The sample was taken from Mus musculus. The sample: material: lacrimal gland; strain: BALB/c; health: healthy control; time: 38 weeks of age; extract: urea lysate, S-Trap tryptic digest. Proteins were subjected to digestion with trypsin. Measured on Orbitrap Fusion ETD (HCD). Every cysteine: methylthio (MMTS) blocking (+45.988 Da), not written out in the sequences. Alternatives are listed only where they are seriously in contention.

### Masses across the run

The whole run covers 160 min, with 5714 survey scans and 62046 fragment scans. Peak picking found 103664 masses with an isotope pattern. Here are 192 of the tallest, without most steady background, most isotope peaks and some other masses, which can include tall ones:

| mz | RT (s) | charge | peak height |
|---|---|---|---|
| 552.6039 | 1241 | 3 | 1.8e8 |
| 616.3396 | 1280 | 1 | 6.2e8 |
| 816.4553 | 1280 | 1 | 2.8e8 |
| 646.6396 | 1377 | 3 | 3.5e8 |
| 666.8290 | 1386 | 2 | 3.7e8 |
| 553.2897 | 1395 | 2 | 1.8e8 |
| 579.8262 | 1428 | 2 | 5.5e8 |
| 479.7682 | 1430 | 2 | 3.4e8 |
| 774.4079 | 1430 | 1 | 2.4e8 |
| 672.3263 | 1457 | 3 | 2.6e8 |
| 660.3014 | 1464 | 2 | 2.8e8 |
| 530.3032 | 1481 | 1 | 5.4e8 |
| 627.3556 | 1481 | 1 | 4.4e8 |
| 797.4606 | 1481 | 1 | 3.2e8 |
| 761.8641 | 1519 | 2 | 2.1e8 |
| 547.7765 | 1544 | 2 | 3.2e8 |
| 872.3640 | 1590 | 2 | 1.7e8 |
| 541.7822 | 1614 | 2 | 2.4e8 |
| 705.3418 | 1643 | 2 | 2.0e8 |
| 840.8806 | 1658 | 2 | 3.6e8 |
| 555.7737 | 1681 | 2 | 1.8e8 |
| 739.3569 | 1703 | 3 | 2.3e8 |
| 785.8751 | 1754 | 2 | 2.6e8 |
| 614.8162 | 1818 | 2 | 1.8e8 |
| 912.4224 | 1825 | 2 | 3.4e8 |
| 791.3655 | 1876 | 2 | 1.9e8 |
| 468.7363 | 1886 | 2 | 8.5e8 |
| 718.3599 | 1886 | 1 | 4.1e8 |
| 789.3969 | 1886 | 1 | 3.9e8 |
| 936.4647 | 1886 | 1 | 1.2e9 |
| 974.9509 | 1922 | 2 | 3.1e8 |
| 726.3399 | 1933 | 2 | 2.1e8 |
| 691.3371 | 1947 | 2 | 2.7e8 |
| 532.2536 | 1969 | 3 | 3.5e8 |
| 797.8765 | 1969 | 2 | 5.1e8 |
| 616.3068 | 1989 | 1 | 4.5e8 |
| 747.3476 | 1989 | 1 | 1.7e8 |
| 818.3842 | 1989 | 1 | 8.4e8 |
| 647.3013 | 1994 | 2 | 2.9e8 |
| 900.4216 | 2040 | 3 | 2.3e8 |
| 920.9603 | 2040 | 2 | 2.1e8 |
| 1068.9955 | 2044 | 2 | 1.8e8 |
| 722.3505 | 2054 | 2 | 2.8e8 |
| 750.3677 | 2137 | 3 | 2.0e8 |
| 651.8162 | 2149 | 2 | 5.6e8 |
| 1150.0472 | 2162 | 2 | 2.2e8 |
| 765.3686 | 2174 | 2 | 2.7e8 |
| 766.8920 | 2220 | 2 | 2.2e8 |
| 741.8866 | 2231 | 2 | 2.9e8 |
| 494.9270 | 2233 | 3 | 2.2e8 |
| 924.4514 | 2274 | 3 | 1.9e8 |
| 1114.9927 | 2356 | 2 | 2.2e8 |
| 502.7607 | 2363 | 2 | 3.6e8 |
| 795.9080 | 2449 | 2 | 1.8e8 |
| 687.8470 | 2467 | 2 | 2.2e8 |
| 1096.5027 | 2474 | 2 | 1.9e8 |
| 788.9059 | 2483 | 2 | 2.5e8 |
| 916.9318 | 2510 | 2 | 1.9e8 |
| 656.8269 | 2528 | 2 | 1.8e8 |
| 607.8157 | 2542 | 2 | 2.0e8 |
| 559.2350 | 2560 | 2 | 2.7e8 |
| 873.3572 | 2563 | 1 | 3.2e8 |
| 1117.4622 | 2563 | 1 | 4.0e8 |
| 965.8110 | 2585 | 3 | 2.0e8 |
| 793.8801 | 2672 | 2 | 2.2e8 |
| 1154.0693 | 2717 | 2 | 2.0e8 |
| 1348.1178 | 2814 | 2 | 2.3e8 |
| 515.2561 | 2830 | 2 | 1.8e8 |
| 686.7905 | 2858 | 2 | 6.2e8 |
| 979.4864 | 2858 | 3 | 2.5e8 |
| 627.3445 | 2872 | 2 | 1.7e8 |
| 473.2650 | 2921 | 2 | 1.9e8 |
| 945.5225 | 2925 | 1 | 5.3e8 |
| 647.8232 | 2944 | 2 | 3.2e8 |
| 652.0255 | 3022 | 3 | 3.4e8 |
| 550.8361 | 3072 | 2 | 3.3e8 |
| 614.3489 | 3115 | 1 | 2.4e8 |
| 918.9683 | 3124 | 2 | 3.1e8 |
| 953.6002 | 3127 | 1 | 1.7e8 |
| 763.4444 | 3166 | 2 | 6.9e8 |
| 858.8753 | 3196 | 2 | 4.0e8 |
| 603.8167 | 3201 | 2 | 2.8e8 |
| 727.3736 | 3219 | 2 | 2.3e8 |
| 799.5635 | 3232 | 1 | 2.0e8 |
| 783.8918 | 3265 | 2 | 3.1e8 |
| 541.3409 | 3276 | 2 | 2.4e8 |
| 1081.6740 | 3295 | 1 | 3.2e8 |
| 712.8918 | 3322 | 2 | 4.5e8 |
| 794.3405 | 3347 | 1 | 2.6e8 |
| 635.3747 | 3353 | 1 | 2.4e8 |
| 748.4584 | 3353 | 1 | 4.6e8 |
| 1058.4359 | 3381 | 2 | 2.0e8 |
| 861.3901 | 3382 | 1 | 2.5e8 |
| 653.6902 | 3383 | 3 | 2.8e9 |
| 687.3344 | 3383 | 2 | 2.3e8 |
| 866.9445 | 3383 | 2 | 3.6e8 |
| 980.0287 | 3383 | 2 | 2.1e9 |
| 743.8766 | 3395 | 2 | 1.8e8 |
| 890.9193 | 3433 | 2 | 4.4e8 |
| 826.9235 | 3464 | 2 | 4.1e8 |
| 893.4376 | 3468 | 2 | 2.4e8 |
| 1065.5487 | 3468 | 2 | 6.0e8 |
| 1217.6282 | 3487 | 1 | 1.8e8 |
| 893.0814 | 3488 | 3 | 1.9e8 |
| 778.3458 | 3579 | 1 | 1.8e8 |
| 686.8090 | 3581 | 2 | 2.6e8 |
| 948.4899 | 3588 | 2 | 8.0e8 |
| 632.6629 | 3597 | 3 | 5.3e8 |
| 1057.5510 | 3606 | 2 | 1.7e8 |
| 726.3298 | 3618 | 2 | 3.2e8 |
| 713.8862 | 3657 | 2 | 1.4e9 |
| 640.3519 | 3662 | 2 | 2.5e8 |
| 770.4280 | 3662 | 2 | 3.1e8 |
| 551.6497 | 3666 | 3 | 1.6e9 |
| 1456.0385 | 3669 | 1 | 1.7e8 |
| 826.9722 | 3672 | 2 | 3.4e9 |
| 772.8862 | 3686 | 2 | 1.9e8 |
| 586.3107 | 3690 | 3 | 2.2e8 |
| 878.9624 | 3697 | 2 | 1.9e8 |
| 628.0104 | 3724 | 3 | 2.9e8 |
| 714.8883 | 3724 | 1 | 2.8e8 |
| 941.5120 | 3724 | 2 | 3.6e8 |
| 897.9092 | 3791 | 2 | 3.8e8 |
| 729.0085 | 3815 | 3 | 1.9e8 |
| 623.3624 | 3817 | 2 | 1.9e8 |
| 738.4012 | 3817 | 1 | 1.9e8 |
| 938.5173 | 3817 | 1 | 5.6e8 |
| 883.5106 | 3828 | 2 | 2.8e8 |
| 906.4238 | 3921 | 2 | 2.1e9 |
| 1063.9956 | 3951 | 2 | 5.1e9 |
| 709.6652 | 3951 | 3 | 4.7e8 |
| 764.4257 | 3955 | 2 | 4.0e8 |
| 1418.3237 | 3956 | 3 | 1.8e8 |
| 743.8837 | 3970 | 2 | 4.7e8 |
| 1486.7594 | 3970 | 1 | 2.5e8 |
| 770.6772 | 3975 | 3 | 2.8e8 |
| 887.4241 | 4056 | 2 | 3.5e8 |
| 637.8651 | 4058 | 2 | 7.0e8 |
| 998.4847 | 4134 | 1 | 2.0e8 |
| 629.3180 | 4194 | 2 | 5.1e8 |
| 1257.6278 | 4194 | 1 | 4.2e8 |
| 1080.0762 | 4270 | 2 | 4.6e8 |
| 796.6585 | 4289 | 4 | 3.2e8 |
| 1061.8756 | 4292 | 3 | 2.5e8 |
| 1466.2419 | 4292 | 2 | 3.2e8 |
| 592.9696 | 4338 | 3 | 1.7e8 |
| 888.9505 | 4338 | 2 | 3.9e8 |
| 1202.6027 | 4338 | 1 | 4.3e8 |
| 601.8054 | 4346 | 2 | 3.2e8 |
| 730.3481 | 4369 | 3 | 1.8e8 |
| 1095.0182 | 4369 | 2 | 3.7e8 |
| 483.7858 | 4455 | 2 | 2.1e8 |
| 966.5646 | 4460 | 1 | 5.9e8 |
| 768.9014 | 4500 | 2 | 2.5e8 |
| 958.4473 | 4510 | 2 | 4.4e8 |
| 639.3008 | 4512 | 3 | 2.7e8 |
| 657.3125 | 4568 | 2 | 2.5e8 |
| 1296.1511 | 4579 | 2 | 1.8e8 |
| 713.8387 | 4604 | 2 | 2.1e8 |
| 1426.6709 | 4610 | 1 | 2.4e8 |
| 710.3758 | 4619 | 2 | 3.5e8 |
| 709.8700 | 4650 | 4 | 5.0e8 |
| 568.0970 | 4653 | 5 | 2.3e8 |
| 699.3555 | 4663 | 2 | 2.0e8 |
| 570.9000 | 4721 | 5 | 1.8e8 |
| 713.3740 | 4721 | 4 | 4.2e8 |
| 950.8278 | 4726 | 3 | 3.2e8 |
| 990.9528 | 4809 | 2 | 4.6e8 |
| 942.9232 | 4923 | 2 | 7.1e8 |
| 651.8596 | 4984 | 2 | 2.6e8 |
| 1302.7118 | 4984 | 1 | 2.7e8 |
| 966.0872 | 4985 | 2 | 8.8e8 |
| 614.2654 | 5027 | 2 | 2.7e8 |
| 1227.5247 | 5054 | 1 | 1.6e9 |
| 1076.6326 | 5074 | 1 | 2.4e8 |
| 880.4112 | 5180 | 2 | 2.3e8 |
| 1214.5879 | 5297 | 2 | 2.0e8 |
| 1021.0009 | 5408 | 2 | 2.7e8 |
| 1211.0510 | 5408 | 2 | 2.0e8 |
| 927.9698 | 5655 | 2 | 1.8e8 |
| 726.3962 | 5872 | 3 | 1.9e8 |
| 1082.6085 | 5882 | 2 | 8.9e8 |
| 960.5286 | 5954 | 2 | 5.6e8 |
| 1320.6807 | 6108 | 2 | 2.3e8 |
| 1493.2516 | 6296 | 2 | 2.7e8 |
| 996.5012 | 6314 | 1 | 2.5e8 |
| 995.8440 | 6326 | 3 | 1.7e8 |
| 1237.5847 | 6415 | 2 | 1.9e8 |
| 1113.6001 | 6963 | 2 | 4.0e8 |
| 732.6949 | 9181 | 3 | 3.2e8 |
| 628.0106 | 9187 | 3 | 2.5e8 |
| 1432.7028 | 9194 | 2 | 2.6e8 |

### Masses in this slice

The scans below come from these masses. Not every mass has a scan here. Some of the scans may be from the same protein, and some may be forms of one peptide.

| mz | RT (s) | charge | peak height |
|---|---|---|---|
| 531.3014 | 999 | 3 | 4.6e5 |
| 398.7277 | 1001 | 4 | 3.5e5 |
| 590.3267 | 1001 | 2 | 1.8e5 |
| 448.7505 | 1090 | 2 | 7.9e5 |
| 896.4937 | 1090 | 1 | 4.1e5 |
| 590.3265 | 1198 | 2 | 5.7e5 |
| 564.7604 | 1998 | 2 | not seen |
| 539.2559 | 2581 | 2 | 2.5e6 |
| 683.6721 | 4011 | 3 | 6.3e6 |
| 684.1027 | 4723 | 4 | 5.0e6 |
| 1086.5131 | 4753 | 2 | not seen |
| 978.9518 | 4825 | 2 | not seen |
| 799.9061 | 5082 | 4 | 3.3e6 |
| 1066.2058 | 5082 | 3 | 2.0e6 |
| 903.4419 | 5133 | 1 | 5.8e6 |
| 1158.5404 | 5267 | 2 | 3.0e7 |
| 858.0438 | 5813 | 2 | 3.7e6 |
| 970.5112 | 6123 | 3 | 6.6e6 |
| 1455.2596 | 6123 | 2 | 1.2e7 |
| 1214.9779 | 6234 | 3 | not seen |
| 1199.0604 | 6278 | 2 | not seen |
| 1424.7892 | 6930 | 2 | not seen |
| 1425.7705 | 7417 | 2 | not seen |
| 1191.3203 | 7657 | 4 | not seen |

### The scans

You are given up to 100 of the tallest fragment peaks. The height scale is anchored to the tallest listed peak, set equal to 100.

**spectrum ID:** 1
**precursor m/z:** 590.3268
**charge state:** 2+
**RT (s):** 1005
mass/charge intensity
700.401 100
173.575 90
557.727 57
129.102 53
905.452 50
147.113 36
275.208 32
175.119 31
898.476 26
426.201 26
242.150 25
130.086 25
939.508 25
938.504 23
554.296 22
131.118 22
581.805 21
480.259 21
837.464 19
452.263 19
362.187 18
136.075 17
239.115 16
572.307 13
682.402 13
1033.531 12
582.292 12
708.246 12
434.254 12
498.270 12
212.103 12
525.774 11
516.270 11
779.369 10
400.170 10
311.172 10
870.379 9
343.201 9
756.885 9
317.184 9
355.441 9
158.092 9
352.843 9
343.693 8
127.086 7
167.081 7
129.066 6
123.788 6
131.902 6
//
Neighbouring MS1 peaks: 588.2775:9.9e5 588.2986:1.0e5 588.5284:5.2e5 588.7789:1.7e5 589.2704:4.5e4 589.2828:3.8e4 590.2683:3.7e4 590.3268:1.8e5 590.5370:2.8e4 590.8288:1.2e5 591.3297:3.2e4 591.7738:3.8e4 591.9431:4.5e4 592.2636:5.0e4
Top hit: LQTHPNVDKK - very strong, 99%
Assignments:
y1-H2O	129.102
y1-NH3	130.086
y1	147.113
b2	242.150
y2	275.208
int(PNV)	311.172
b3	343.201
int(PNVD)	426.201
a4	452.263
b4	480.259
int(PNVDK)	554.296
p-NH3²⁺	581.805
y6	700.401
y7	837.464
b8	905.452
y8	938.504
y8 13C	939.508
b9	1033.531

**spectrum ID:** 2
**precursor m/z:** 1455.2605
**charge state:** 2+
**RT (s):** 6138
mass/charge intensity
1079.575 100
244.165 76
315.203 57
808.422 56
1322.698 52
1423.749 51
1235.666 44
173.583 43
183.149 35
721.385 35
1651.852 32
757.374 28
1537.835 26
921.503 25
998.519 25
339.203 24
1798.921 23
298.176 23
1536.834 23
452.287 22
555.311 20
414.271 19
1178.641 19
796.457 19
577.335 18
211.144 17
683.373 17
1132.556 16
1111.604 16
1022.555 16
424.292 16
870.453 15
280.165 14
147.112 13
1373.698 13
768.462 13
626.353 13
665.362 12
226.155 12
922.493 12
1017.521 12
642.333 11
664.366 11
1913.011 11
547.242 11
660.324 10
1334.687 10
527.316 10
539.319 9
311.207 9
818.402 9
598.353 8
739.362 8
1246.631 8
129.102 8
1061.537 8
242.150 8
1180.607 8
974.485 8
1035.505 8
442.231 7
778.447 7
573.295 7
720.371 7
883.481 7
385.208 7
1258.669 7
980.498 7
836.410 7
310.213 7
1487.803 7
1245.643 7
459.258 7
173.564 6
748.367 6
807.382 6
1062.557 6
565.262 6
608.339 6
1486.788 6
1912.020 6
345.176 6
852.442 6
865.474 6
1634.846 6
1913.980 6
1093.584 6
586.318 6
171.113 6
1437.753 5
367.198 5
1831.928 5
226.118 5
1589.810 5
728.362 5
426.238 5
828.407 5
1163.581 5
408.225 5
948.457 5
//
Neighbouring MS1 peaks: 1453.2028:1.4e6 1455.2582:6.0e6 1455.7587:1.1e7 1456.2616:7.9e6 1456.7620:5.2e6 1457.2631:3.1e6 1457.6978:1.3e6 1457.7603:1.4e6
Top hit: LGAPISSGLSDLFDLTSGVGTLSGSYVAPK - very strong, 99%
Assignments:
y1-H2O	129.102
y1	147.112
b2	171.113
int(PI-CO)	183.149
int(PI)	211.144
int(GAP)	226.118
y2-H2O	226.155
b3	242.150
y2	244.165
y3-NH3	298.176
a4	311.207
y3	315.203
b4	339.203
int(ISSG)	345.176
int(PISS)	385.208
y4	414.271
a5	424.292
int(PISSG)	442.231
b5	452.287
b6	539.319
int(PISSGL)	555.311
y5	577.335
a7	598.353
b7-H2O	608.339
b7	626.353
y6	664.366
b8-H2O	665.362
b8	683.373
y7	721.385
a9	768.462
b9-H2O	778.447
b9	796.457
y8	808.422
b10-H2O	865.474
b10	883.481
y9	921.503
b11-H2O	980.498
b11	998.519
y10	1022.555
y11-NH3	1062.557
y11	1079.575
b12-H2O	1093.584
b12	1111.604
y12	1178.641
y13	1235.666
b13	1258.669
y14	1322.698
y27²⁺	1334.687
b14	1373.698
y15	1423.749
b15	1486.788
b15 13C	1487.803
y16	1536.834
y16 13C	1537.835
y17	1651.852
y18	1798.921
y19	1912.020
y19 13C	1913.011

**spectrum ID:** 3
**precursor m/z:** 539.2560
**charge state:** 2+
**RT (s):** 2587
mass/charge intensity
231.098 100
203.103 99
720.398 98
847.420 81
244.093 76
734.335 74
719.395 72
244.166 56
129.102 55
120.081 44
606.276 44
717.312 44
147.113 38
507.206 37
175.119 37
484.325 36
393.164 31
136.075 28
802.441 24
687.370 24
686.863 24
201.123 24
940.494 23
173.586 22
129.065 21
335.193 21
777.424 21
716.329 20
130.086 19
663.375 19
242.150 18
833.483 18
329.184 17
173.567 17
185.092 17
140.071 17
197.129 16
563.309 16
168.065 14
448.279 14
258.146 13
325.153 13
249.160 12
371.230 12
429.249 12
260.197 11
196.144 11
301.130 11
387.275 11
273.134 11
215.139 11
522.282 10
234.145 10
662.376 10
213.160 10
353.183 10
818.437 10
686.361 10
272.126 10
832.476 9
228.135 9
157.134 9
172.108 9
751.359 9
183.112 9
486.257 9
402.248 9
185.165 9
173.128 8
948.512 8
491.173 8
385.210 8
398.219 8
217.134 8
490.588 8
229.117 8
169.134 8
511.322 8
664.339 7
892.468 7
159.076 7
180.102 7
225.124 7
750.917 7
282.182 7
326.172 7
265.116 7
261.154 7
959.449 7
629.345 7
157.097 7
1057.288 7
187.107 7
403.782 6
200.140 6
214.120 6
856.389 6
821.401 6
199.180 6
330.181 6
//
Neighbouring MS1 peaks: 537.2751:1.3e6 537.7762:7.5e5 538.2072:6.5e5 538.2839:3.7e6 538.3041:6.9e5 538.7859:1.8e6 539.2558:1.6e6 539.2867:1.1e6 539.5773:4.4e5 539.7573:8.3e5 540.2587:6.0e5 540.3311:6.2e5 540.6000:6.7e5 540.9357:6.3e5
Top hit: TEIQVNCPK - very strong, 99%
Assignments:
y1-H2O	129.102
y1-NH3	130.086
y1	147.113
a2	203.103
b2	231.098
y2	244.166
b3-H2O	326.172
y3	393.164
int(QVNC)	491.173
y4	507.206
y5	606.276
y6-NH3	717.312
y6	734.335
y7	847.420
Looks chimeric with: AGDLGVDLTSK/2 at m/z 538.28, with b2 129.065, y2 234.145, b3 244.093, y3 335.193, y4 448.279, y5 563.309, y6 662.376, y7 719.395, y8 832.476

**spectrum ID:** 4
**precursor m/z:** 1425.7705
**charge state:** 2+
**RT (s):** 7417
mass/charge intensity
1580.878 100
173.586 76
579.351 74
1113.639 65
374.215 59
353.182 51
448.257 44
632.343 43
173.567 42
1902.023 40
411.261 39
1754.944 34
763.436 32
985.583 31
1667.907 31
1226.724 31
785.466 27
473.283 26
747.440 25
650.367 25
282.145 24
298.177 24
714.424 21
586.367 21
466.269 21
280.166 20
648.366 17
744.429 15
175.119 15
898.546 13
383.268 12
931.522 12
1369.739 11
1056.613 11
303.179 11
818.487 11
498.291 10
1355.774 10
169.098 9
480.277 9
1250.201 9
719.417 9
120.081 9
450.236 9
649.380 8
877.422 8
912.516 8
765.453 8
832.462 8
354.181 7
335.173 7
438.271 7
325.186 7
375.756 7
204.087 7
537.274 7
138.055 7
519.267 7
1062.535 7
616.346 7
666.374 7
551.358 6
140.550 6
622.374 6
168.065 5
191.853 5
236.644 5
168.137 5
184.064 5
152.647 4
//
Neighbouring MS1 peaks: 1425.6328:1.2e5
Top hit: [Acetyl]-AAPAPSLISVFSSPQELGASLAQLVAQR - very strong, 99%
Assignments:
imm(F)	120.081
int(AP)	169.098
y1	175.119
int(PSL-H2O)	280.166
b3	282.145
int(PSL)	298.177
y2	303.179
a4	325.186
b4-H2O	335.173
b4	353.182
y3	374.215
int(PSLI)	411.261
b5	450.236
int(PAPSL)	466.269
y4	473.283
int(PSLIS)	498.291
b6	537.274
int(PAPSLI)	579.351
y5	586.367
b7-H2O	632.343
y6	714.424
b8	763.436
y7	785.466
b9-H2O	832.462
y8	898.546
b10-H2O	931.522
y9	985.583
y10	1056.613
y11	1113.639
y12	1226.724
y13	1355.774
y15	1580.878
y16	1667.907
y17	1754.944
y18	1902.023

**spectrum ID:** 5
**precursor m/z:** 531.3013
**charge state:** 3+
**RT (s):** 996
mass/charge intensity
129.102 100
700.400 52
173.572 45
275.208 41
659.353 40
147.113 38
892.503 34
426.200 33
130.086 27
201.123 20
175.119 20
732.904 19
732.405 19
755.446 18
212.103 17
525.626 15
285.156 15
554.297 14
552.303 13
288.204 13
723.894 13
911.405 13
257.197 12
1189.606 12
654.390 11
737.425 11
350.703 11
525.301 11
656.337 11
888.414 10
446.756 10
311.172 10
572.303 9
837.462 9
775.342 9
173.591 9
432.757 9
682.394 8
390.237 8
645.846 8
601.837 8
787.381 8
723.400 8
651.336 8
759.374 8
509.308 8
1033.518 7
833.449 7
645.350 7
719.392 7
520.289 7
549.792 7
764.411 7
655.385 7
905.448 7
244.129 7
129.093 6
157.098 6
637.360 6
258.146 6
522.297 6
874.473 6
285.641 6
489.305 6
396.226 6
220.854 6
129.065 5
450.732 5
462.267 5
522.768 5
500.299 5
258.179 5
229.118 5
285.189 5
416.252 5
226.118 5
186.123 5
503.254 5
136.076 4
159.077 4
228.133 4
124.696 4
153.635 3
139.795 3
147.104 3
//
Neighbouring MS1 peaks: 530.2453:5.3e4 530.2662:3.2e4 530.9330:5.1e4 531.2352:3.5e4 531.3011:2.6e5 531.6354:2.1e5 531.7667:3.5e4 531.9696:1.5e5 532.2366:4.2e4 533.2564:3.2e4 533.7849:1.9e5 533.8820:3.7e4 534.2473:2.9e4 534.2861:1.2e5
Against scan 1, this peptide measures about 412.24 Da heavier. The peaks in common include that scan's y1, y2, y6 and y7. Shifted by that mass: that scan's b2 to 654.390 (b6 here), b3 to 755.446 (b7 here), b4 to 892.503 (b8 here).
Top hit: KGVQLQTHPNVDKK - very strong, 99%
Assignments:
y1-H2O	129.102
y1-NH3	130.086
y1	147.113
int(GV)	157.098
b2	186.123
int(PN)	212.103
int(VQ)	228.133
int(DK)	244.129
a3	257.197
y2-NH3	258.179
y2	275.208
int(GVQ)	285.156
b3	285.189
int(PNV)	311.172
y6²⁺	350.703
y3	390.237
b4-NH3	396.226
int(PNVD)	426.200
b8²⁺	446.756
y4	489.305
b5-NH3	509.308
p-H2O³⁺	525.301
p-NH3³⁺	525.626
b10²⁺	552.303
int(PNVDK)	554.297
b11²⁺	601.837
y11-H2O²⁺	645.350
y11-NH3²⁺	645.846
b6	654.390
b12²⁺	659.353
y6-H2O	682.394
y6	700.400
b13²⁺	723.400
y13-NH3²⁺	723.894
y13²⁺	732.405
y13²⁺ 13C	732.904
b7-H2O	737.425
b7	755.446
y7	837.462
b8	892.503

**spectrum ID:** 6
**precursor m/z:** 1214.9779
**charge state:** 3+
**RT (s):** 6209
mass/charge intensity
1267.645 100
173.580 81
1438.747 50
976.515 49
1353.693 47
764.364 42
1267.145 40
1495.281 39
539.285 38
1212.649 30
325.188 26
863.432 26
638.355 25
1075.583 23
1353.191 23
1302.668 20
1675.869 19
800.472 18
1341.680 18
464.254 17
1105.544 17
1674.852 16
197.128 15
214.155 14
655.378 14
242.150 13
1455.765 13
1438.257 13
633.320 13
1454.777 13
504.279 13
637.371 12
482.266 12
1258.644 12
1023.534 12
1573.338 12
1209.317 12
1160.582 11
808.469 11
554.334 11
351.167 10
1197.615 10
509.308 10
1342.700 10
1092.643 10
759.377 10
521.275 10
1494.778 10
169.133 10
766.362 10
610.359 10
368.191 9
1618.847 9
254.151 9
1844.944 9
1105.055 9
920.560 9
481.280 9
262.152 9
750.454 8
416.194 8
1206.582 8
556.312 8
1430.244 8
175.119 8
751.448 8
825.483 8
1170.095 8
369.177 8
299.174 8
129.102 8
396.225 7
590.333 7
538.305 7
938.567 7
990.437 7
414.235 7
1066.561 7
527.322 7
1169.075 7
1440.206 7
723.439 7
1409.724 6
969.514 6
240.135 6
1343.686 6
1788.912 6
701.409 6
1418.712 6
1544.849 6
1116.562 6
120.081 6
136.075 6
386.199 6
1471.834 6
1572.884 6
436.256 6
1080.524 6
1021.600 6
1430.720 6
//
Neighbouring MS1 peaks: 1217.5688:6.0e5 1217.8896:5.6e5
Top hit: QLGSLGVLGITAPVQYGGSGLGYLEHVLVMEEISR - very strong, 99%
Assignments:
imm(Y)	136.075
int(PV-CO)	169.133
y1	175.119
int(PV)	197.128
a2	214.155
b2	242.150
y2	262.152
b3	299.174
int(PVQ)	325.188
b4-H2O	368.191
b4-NH3	369.177
b4	386.199
int(APVQ)	396.225
b5-H2O	481.280
b5-NH3	482.266
y4	504.279
y9²⁺	538.305
b6-NH3	539.285
b6	556.312
y5	633.320
b7-H2O	637.371
b7-NH3	638.355
b7	655.378
b8-H2O	750.454
b8-NH3	751.448
y6	764.364
b9-NH3	808.469
b9	825.483
y7	863.432
b10-H2O	920.560
b10	938.567
y8	976.515
b11-H2O	1021.600
y19²⁺	1023.534
y9	1075.583
b12-H2O	1092.643
y20²⁺	1105.055
y21-NH3²⁺	1160.582
y21²⁺	1169.075
p-NH3³⁺	1209.317
y10	1212.649
y23-NH3²⁺	1258.644
y23²⁺	1267.145
y23²⁺ 13C	1267.645
y24²⁺	1302.668
y11	1341.680
y25²⁺	1353.191
y25²⁺ 13C	1353.693
y26²⁺	1409.724
y27²⁺	1438.257
y12	1454.777
y28²⁺	1494.778
y14	1674.852
y14 13C	1675.869
y16	1844.944

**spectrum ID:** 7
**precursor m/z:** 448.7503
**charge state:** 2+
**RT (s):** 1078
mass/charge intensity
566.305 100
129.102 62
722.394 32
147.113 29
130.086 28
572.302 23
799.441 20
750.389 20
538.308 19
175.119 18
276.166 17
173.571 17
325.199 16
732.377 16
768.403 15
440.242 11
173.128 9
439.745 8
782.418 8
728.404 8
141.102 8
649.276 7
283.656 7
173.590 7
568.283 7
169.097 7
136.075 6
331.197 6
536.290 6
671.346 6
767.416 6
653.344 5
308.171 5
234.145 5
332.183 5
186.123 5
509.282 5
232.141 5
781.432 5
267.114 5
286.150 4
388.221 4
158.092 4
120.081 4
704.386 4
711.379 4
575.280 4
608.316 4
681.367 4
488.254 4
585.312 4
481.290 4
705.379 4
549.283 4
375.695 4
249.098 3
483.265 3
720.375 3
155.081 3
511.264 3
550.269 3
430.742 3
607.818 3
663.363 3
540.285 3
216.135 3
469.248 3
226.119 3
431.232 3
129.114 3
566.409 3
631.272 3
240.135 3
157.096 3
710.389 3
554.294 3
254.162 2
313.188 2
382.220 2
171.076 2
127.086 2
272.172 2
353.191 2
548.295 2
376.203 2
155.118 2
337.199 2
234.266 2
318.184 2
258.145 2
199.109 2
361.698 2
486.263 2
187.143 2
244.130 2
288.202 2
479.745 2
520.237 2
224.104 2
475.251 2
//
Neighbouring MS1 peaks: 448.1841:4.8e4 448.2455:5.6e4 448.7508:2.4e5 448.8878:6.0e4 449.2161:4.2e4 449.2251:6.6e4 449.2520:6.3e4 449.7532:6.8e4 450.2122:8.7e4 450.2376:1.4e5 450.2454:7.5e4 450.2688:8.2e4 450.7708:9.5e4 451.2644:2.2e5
Top hit: PARPSGPSK - very strong, 99%
Assignments:
int(GP-CO)	127.086
y1-H2O	129.102
imm(R)	129.114
y1-NH3	130.086
a2	141.102
y1	147.113
int(GP)	155.081
b2	169.097
y2-H2O	216.135
y2	234.145
int(RP)	254.162
b6²⁺	283.656
b3-NH3	308.171
y3-H2O	313.188
b3	325.199
y3	331.197
b7²⁺	332.183
b8²⁺	375.695
y4	388.221
p-H2O²⁺	439.745
p-NH3²⁺	440.242
y5	475.251
a5	481.290
b5	509.282
a6	538.308
b6-H2O	548.295
b6-NH3	549.283
y6-H2O	554.294
b6	566.305
y6	572.302
b7	663.363
y7-H2O	710.389
y7-NH3	711.379
a8	722.394
y7	728.404
b8-H2O	732.377
b8	750.389
y8-H2O	781.432
y8-NH3	782.418
y8	799.441

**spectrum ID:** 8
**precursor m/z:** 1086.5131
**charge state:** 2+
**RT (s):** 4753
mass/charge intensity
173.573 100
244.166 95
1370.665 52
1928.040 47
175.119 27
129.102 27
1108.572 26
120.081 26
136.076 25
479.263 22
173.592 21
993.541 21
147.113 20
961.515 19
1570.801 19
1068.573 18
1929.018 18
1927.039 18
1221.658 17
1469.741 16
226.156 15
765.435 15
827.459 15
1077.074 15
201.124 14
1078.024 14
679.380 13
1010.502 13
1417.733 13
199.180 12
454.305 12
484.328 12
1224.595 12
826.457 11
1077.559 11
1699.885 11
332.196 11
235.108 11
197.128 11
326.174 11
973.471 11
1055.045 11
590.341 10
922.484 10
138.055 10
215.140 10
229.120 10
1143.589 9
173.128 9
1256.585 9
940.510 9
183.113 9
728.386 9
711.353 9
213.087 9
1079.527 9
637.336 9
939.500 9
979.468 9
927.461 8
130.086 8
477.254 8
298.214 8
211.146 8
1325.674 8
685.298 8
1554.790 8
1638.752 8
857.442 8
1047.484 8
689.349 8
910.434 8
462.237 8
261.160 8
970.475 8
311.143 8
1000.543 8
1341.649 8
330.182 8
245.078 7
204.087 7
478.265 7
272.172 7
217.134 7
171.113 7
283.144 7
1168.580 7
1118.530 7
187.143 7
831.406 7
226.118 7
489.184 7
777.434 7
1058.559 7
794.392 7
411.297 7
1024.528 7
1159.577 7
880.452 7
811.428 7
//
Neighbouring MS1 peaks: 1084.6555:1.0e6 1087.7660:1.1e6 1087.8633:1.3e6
Top hit: LTEEETVCLDLDKVEAYR - very strong, 99%
Assignments:
imm(Y)	136.076
y1	175.119
a2	187.143
b2-H2O	197.128
b2	215.140
b3-H2O	326.174
y5	637.336
b6-H2O	685.298
y6	765.435
y7	880.452
y16²⁺	979.468
y8	993.541
p-NH3²⁺	1078.024
y9	1108.572
y10	1221.658
y11	1370.665
y12	1469.741
y13	1570.801

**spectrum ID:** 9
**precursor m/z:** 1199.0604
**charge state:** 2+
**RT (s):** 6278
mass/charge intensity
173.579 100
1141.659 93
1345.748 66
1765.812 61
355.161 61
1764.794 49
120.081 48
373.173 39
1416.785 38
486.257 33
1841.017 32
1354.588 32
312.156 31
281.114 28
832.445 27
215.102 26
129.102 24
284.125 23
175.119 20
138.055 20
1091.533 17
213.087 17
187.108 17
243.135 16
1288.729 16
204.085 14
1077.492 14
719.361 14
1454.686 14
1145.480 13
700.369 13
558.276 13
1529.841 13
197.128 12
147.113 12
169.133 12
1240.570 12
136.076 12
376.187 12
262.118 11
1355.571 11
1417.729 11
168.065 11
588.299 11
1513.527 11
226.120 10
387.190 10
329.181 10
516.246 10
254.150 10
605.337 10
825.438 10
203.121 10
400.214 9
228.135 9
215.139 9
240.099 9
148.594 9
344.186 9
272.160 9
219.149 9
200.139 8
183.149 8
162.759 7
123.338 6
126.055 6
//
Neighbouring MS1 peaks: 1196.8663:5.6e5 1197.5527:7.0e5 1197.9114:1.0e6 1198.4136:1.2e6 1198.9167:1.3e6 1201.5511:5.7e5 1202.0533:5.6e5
Top hit: DVSALFPDVVNCMQTDNLELK - strong, 90%
Assignments:
imm(F)	120.081
y1-H2O	129.102
y1	147.113
a2	187.108
b2	215.102
int(SAL-H2O)	254.150
int(SAL)	272.160
b3-H2O	284.125
int(PDV)	312.156
b4-H2O	355.161
b4	373.173
b5	486.257
y7	832.445
y9	1091.533
y11	1354.588
y15	1764.794
y15 13C	1765.812
Looks chimeric with: DVLETPVDLAGFPVLLSDTAGLR/2 at m/z 1199.65, with y1 175.119, b5 558.276, y11 1141.659, y12 1288.729, y13 1345.748, y14 1416.785, y18 1841.017

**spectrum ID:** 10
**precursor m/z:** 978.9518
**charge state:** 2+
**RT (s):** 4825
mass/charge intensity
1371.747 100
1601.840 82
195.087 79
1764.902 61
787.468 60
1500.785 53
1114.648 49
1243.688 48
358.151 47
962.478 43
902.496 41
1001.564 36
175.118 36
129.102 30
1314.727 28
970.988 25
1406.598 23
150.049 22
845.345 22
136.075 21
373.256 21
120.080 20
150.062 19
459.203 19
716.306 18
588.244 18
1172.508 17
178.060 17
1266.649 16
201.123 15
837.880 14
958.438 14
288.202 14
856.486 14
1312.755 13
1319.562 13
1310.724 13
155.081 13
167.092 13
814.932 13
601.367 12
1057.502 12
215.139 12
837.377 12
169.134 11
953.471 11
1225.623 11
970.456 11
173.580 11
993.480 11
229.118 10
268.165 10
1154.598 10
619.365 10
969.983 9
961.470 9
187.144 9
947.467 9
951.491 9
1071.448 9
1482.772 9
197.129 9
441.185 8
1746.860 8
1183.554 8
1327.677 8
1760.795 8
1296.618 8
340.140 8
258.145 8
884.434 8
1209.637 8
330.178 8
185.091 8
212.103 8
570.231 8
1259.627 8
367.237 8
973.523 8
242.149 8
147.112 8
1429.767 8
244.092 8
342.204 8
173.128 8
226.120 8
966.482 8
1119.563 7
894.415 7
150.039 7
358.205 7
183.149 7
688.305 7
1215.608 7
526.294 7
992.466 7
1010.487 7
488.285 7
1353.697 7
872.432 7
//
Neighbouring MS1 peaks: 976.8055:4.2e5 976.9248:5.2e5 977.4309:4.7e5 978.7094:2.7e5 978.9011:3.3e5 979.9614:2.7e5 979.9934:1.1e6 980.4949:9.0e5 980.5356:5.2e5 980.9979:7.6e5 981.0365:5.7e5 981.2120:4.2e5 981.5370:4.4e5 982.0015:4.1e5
Top hit: VPSPGISFTYCENPMIR - strong, 90%
Assignments:
imm(F)	120.080
imm(Y)	136.075
a2	169.134
y1	175.118
b2	197.129
y2	288.202
y14²⁺	837.377
y14²⁺ 13C	837.880
p-NH3²⁺	970.456
y8	1071.448
y9	1172.508
y10	1319.562
y11	1406.598
y15	1760.795

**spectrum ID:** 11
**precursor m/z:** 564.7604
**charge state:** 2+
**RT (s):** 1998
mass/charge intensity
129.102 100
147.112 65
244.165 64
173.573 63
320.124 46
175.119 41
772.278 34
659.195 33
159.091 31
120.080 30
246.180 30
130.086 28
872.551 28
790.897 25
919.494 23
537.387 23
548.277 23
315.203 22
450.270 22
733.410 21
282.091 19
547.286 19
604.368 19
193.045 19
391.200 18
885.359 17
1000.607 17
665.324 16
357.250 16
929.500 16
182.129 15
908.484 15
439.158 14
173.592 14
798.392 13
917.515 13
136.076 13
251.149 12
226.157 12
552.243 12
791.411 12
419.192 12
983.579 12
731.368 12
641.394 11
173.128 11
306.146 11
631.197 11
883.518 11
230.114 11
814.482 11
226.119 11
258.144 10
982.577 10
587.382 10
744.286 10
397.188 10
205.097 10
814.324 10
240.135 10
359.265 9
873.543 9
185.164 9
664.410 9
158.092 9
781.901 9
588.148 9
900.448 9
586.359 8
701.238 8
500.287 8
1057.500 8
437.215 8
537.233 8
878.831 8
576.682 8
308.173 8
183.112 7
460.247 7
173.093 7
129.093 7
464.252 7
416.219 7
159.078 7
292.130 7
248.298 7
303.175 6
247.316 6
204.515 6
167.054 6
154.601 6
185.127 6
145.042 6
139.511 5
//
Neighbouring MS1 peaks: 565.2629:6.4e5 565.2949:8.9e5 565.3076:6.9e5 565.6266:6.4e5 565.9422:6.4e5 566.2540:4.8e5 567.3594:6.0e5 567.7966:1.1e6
Top hit: ACDEGHIIPK - very strong, 99%
Assignments:
y1-H2O	129.102
y1-NH3	130.086
y1	147.112
a2	193.045
y2-H2O	226.157
y2	244.165
int(GHI)	308.173
y3	357.250
int(EGHI)	437.215
int(DEGH)	439.158
a6	631.197
b6	659.195
y6	664.410
a7	744.286
b7	772.278
b8	885.359
y8	908.484

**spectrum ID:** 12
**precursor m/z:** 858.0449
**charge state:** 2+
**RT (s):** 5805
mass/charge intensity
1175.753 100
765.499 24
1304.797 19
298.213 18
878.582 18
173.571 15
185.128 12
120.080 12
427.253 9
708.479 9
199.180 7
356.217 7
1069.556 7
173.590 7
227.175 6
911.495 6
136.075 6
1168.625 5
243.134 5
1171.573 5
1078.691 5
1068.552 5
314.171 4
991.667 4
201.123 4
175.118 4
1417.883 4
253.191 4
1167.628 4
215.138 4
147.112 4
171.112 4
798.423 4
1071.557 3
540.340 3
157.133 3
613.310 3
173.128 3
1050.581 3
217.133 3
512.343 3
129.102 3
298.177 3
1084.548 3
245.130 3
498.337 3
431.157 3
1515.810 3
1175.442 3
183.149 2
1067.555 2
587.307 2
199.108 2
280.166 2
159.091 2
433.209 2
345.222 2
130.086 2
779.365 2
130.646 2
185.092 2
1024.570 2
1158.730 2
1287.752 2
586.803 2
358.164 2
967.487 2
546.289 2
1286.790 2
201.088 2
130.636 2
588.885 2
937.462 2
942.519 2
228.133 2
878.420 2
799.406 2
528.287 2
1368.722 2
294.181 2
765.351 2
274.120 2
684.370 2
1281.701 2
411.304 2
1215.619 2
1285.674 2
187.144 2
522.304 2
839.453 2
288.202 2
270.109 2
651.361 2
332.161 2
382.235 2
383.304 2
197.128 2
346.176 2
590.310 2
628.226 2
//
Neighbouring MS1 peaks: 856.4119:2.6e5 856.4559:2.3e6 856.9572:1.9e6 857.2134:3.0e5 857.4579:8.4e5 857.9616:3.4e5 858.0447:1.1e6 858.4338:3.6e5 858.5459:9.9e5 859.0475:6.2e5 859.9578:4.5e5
Top hit: LALLEPSILGPLPLLR - very strong, 99%
Assignments:
a2	157.133
int(LG)	171.112
int(SI-CO)	173.128
y1	175.118
int(PS)	185.092
b2	185.128
int(LL-CO)	199.180
int(SI)	201.123
int(LE-CO)	215.138
int(LL)	227.175
int(LE)	243.134
int(PSI-H2O)	280.166
y2	288.202
int(PSI)	298.177
b3	298.213
int(LLE)	356.217
int(ALLE)	427.253
y4	498.337
a5	512.343
b5	540.340
y6	708.479
y7	765.499
y8	878.582
y9	991.667
y10	1078.691
y11-NH3	1158.730
y11	1175.753
y12-H2O	1286.790
y12-NH3	1287.752
y12	1304.797
y13	1417.883
Looks chimeric with: TPFSLVGNVFELNFK/2 at m/z 856.46, with y1 147.112, b2 199.108, y2 294.181, b3 346.176, b4 433.209, b5 546.289, y9 1067.555

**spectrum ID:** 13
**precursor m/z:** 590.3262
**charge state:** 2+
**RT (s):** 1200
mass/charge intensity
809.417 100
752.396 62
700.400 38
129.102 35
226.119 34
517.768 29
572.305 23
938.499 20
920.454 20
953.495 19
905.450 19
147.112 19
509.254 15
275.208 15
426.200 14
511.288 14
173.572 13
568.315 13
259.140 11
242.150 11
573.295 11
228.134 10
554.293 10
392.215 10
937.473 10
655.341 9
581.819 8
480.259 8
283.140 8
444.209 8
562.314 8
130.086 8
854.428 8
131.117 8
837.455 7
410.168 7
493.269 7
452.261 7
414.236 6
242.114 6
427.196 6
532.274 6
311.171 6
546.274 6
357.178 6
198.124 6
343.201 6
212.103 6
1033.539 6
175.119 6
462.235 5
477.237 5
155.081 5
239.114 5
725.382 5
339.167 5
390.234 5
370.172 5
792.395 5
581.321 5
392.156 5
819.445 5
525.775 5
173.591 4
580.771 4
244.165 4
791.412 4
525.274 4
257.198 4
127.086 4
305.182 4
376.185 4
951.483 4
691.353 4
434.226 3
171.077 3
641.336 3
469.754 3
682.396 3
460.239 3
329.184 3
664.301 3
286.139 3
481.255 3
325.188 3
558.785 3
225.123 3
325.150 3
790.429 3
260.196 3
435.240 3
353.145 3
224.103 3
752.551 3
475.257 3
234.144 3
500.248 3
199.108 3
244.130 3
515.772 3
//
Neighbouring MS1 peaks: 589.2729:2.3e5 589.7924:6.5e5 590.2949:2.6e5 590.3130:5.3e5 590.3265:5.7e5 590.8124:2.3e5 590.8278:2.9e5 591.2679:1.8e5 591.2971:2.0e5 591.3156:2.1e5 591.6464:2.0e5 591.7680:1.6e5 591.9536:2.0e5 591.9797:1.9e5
The same precursor as scan 1, but 3 min later. The peaks in common include that scan's b4, b8, b9, y1, y2, y6, y7 and y8.
Top hit: LQTHPNVDKK - very strong, 99%
Assignments:
y1-H2O	129.102
y1-NH3	130.086
y1	147.112
b2-NH3	225.123
b2	242.150
y2-H2O	257.198
y2	275.208
int(PNV)	311.171
b3-H2O	325.188
b3	343.201
y3	390.234
int(PNVD)	426.200
a4	452.261
y8²⁺	469.754
b4	480.259
y9-NH3²⁺	525.274
y9-NH3²⁺ 13C	525.775
int(PNVDK)	554.293
p-H2O²⁺	581.321
p-NH3²⁺	581.819
y6-H2O	682.396
b6	691.353
y6	700.400
b7	790.429
y7-H2O	819.445
y7	837.455
b8	905.450
y8	938.499
b9	1033.539

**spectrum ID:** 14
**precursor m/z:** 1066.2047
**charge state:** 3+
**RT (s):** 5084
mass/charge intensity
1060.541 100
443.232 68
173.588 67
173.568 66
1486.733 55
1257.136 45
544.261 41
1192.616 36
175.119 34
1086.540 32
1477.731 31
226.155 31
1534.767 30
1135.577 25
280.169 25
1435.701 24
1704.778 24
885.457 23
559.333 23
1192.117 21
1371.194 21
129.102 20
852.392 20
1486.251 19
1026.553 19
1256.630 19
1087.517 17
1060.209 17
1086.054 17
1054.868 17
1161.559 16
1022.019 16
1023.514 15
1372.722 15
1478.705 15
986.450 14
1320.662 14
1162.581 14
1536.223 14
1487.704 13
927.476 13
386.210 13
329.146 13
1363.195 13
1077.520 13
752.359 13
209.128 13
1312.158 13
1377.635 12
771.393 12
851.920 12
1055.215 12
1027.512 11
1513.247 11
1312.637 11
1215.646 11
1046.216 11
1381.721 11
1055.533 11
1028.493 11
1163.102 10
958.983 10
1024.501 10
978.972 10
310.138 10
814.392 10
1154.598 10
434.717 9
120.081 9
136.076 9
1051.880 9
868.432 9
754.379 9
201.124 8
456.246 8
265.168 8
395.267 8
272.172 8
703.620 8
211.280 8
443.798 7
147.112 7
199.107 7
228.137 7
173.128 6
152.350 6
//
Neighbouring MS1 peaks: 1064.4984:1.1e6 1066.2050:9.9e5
Top hit: KPTETQELVQQVLSLATQDSDNPDLRDR - very strong, 99%
Assignments:
int(LS-CO)	173.128
y1	175.119
int(PT)	199.107
int(LS)	201.124
b2-NH3	209.128
b2	226.155
int(VQ)	228.137
y4²⁺	280.169
y6²⁺	386.210
y7-NH3²⁺	434.717
y7²⁺	443.232
b4	456.246
y9²⁺	544.261
y4	559.333
y6-NH3	754.379
b7	814.392
y7-NH3	868.432
y7	885.457
b8	927.476
y18²⁺	1022.019
y27³⁺	1023.514
b9	1026.553
p-H2O³⁺	1060.209
p-NH3³⁺	1060.541
y19-NH3²⁺	1077.520
y19²⁺	1086.054
y9	1087.517
y20²⁺	1135.577
b10	1154.598
y21²⁺	1192.117
y21²⁺ 13C	1192.616
y22²⁺	1256.630
y22²⁺ 13C	1257.136
y23-NH3²⁺	1312.158
y23²⁺	1320.662
y24²⁺	1371.194
b12	1381.721
y25²⁺	1435.701
y26-NH3²⁺	1477.731
y26²⁺	1486.251
y27²⁺	1534.767

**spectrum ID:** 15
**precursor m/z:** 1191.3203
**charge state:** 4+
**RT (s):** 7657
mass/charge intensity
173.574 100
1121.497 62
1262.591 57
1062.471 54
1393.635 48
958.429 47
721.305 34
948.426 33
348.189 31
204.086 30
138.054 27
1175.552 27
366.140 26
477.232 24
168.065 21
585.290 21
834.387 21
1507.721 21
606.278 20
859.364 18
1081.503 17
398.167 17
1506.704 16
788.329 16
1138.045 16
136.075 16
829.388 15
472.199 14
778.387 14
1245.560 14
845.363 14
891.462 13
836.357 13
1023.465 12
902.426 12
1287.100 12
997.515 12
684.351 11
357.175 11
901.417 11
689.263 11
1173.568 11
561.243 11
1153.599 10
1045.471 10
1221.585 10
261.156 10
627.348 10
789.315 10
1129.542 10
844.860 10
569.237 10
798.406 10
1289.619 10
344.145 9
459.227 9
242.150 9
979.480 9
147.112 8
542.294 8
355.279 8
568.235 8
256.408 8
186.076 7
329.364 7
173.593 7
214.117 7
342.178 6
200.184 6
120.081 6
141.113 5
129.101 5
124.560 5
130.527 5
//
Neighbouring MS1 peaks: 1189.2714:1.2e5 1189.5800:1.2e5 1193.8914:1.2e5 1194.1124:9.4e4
Top hit: not identified

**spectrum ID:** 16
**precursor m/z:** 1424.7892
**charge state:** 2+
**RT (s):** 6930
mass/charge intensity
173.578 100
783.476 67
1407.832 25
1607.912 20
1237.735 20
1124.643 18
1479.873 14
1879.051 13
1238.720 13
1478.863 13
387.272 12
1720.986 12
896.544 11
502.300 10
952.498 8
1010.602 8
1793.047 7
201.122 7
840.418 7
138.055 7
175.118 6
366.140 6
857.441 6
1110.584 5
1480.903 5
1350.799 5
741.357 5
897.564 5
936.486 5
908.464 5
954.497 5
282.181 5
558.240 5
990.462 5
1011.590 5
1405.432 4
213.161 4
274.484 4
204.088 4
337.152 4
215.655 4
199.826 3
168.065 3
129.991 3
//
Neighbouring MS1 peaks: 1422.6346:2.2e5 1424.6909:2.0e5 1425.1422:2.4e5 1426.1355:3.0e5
Top hit: VLSLQDNSLSAIEAGLLNNLPALDVLR - very strong, 99%
Assignments:
y1	175.118
int(LS)	201.122
b2	213.161
b3-H2O	282.181
y3	387.272
y4	502.300
y7	783.476
b8-NH3	840.418
b8	857.441
y8	896.544
b9-H2O	952.498
y9	1010.602
b11-H2O	1110.584
y10	1124.643
y11	1237.735
y12	1350.799
y13	1407.832
y14	1478.863
y14 13C	1479.873
y15	1607.912
y16	1720.986
y18	1879.051

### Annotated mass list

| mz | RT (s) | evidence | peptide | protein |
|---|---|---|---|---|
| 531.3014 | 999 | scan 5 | KGVQLQTHPNVDKK | Arcn1 |
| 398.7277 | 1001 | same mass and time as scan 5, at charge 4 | KGVQLQTHPNVDKK | Arcn1 |
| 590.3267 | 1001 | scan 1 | LQTHPNVDKK | Arcn1 |
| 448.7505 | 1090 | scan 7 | PARPSGPSK | Arcn1 |
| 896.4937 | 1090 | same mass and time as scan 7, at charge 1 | PARPSGPSK | Arcn1 |
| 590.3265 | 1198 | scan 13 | LQTHPNVDKK | Arcn1 |
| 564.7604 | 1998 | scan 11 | ACDEGHIIPK | Ivd |
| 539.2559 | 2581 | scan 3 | TEIQVNCPK | Sypl1 |
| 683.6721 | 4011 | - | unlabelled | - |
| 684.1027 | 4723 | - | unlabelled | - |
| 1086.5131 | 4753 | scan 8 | LTEEETVCLDLDKVEAYR | Dsp |
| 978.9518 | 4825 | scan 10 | VPSPGISFTYCENPMIR | Plxnb2 |
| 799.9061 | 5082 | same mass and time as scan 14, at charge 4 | KPTETQELVQQVLSLATQDSDNPDLRDR | Ap1b1 |
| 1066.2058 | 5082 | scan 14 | KPTETQELVQQVLSLATQDSDNPDLRDR | Ap1b1 |
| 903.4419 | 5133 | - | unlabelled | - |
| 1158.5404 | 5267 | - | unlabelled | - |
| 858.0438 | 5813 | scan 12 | LALLEPSILGPLPLLR | Lrrc26 |
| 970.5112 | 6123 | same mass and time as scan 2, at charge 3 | LGAPISSGLSDLFDLTSGVGTLSGSYVAPK | Ap1b1 |
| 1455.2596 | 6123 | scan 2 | LGAPISSGLSDLFDLTSGVGTLSGSYVAPK | Ap1b1 |
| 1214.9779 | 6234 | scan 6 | QLGSLGVLGITAPVQYGGSGLGYLEHVLVMEEISR | Ivd |
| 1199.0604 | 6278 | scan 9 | DVSALFPDVVNCMQTDNLELK | Ap1b1 |
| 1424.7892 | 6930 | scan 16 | VLSLQDNSLSAIEAGLLNNLPALDVLR | Lrrc26 |
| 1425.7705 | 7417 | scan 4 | [Acetyl]-AAPAPSLISVFSSPQELGASLAQLVAQR | Pgls |
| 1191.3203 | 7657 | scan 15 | unlabelled | - |

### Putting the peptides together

- Scans 1, 5, 7 and 13: 3 peptides of Coatomer subunit delta (Arcn1, Q5XJY5). These scans cover residues 216-224 and 323-336 of its 511 residues.
- Scans 2, 9 and 14: 3 peptides of AP-1 complex subunit beta-1 (Ap1b1, O35643). These scans cover residues 46-66, 495-522 and 688-717 of its 943 residues.
- Scans 6 and 11: 2 peptides of Isovaleryl-CoA dehydrogenase, mitochondrial (Ivd, Q9JHI5). These scans cover residues 84-118 and 347-356 of its 424 residues.
- Scans 12 and 16: 2 peptides of Leucine-rich repeat-containing protein 26 (Lrrc26, Q91W20). These scans cover residues 155-197 of its 331 residues.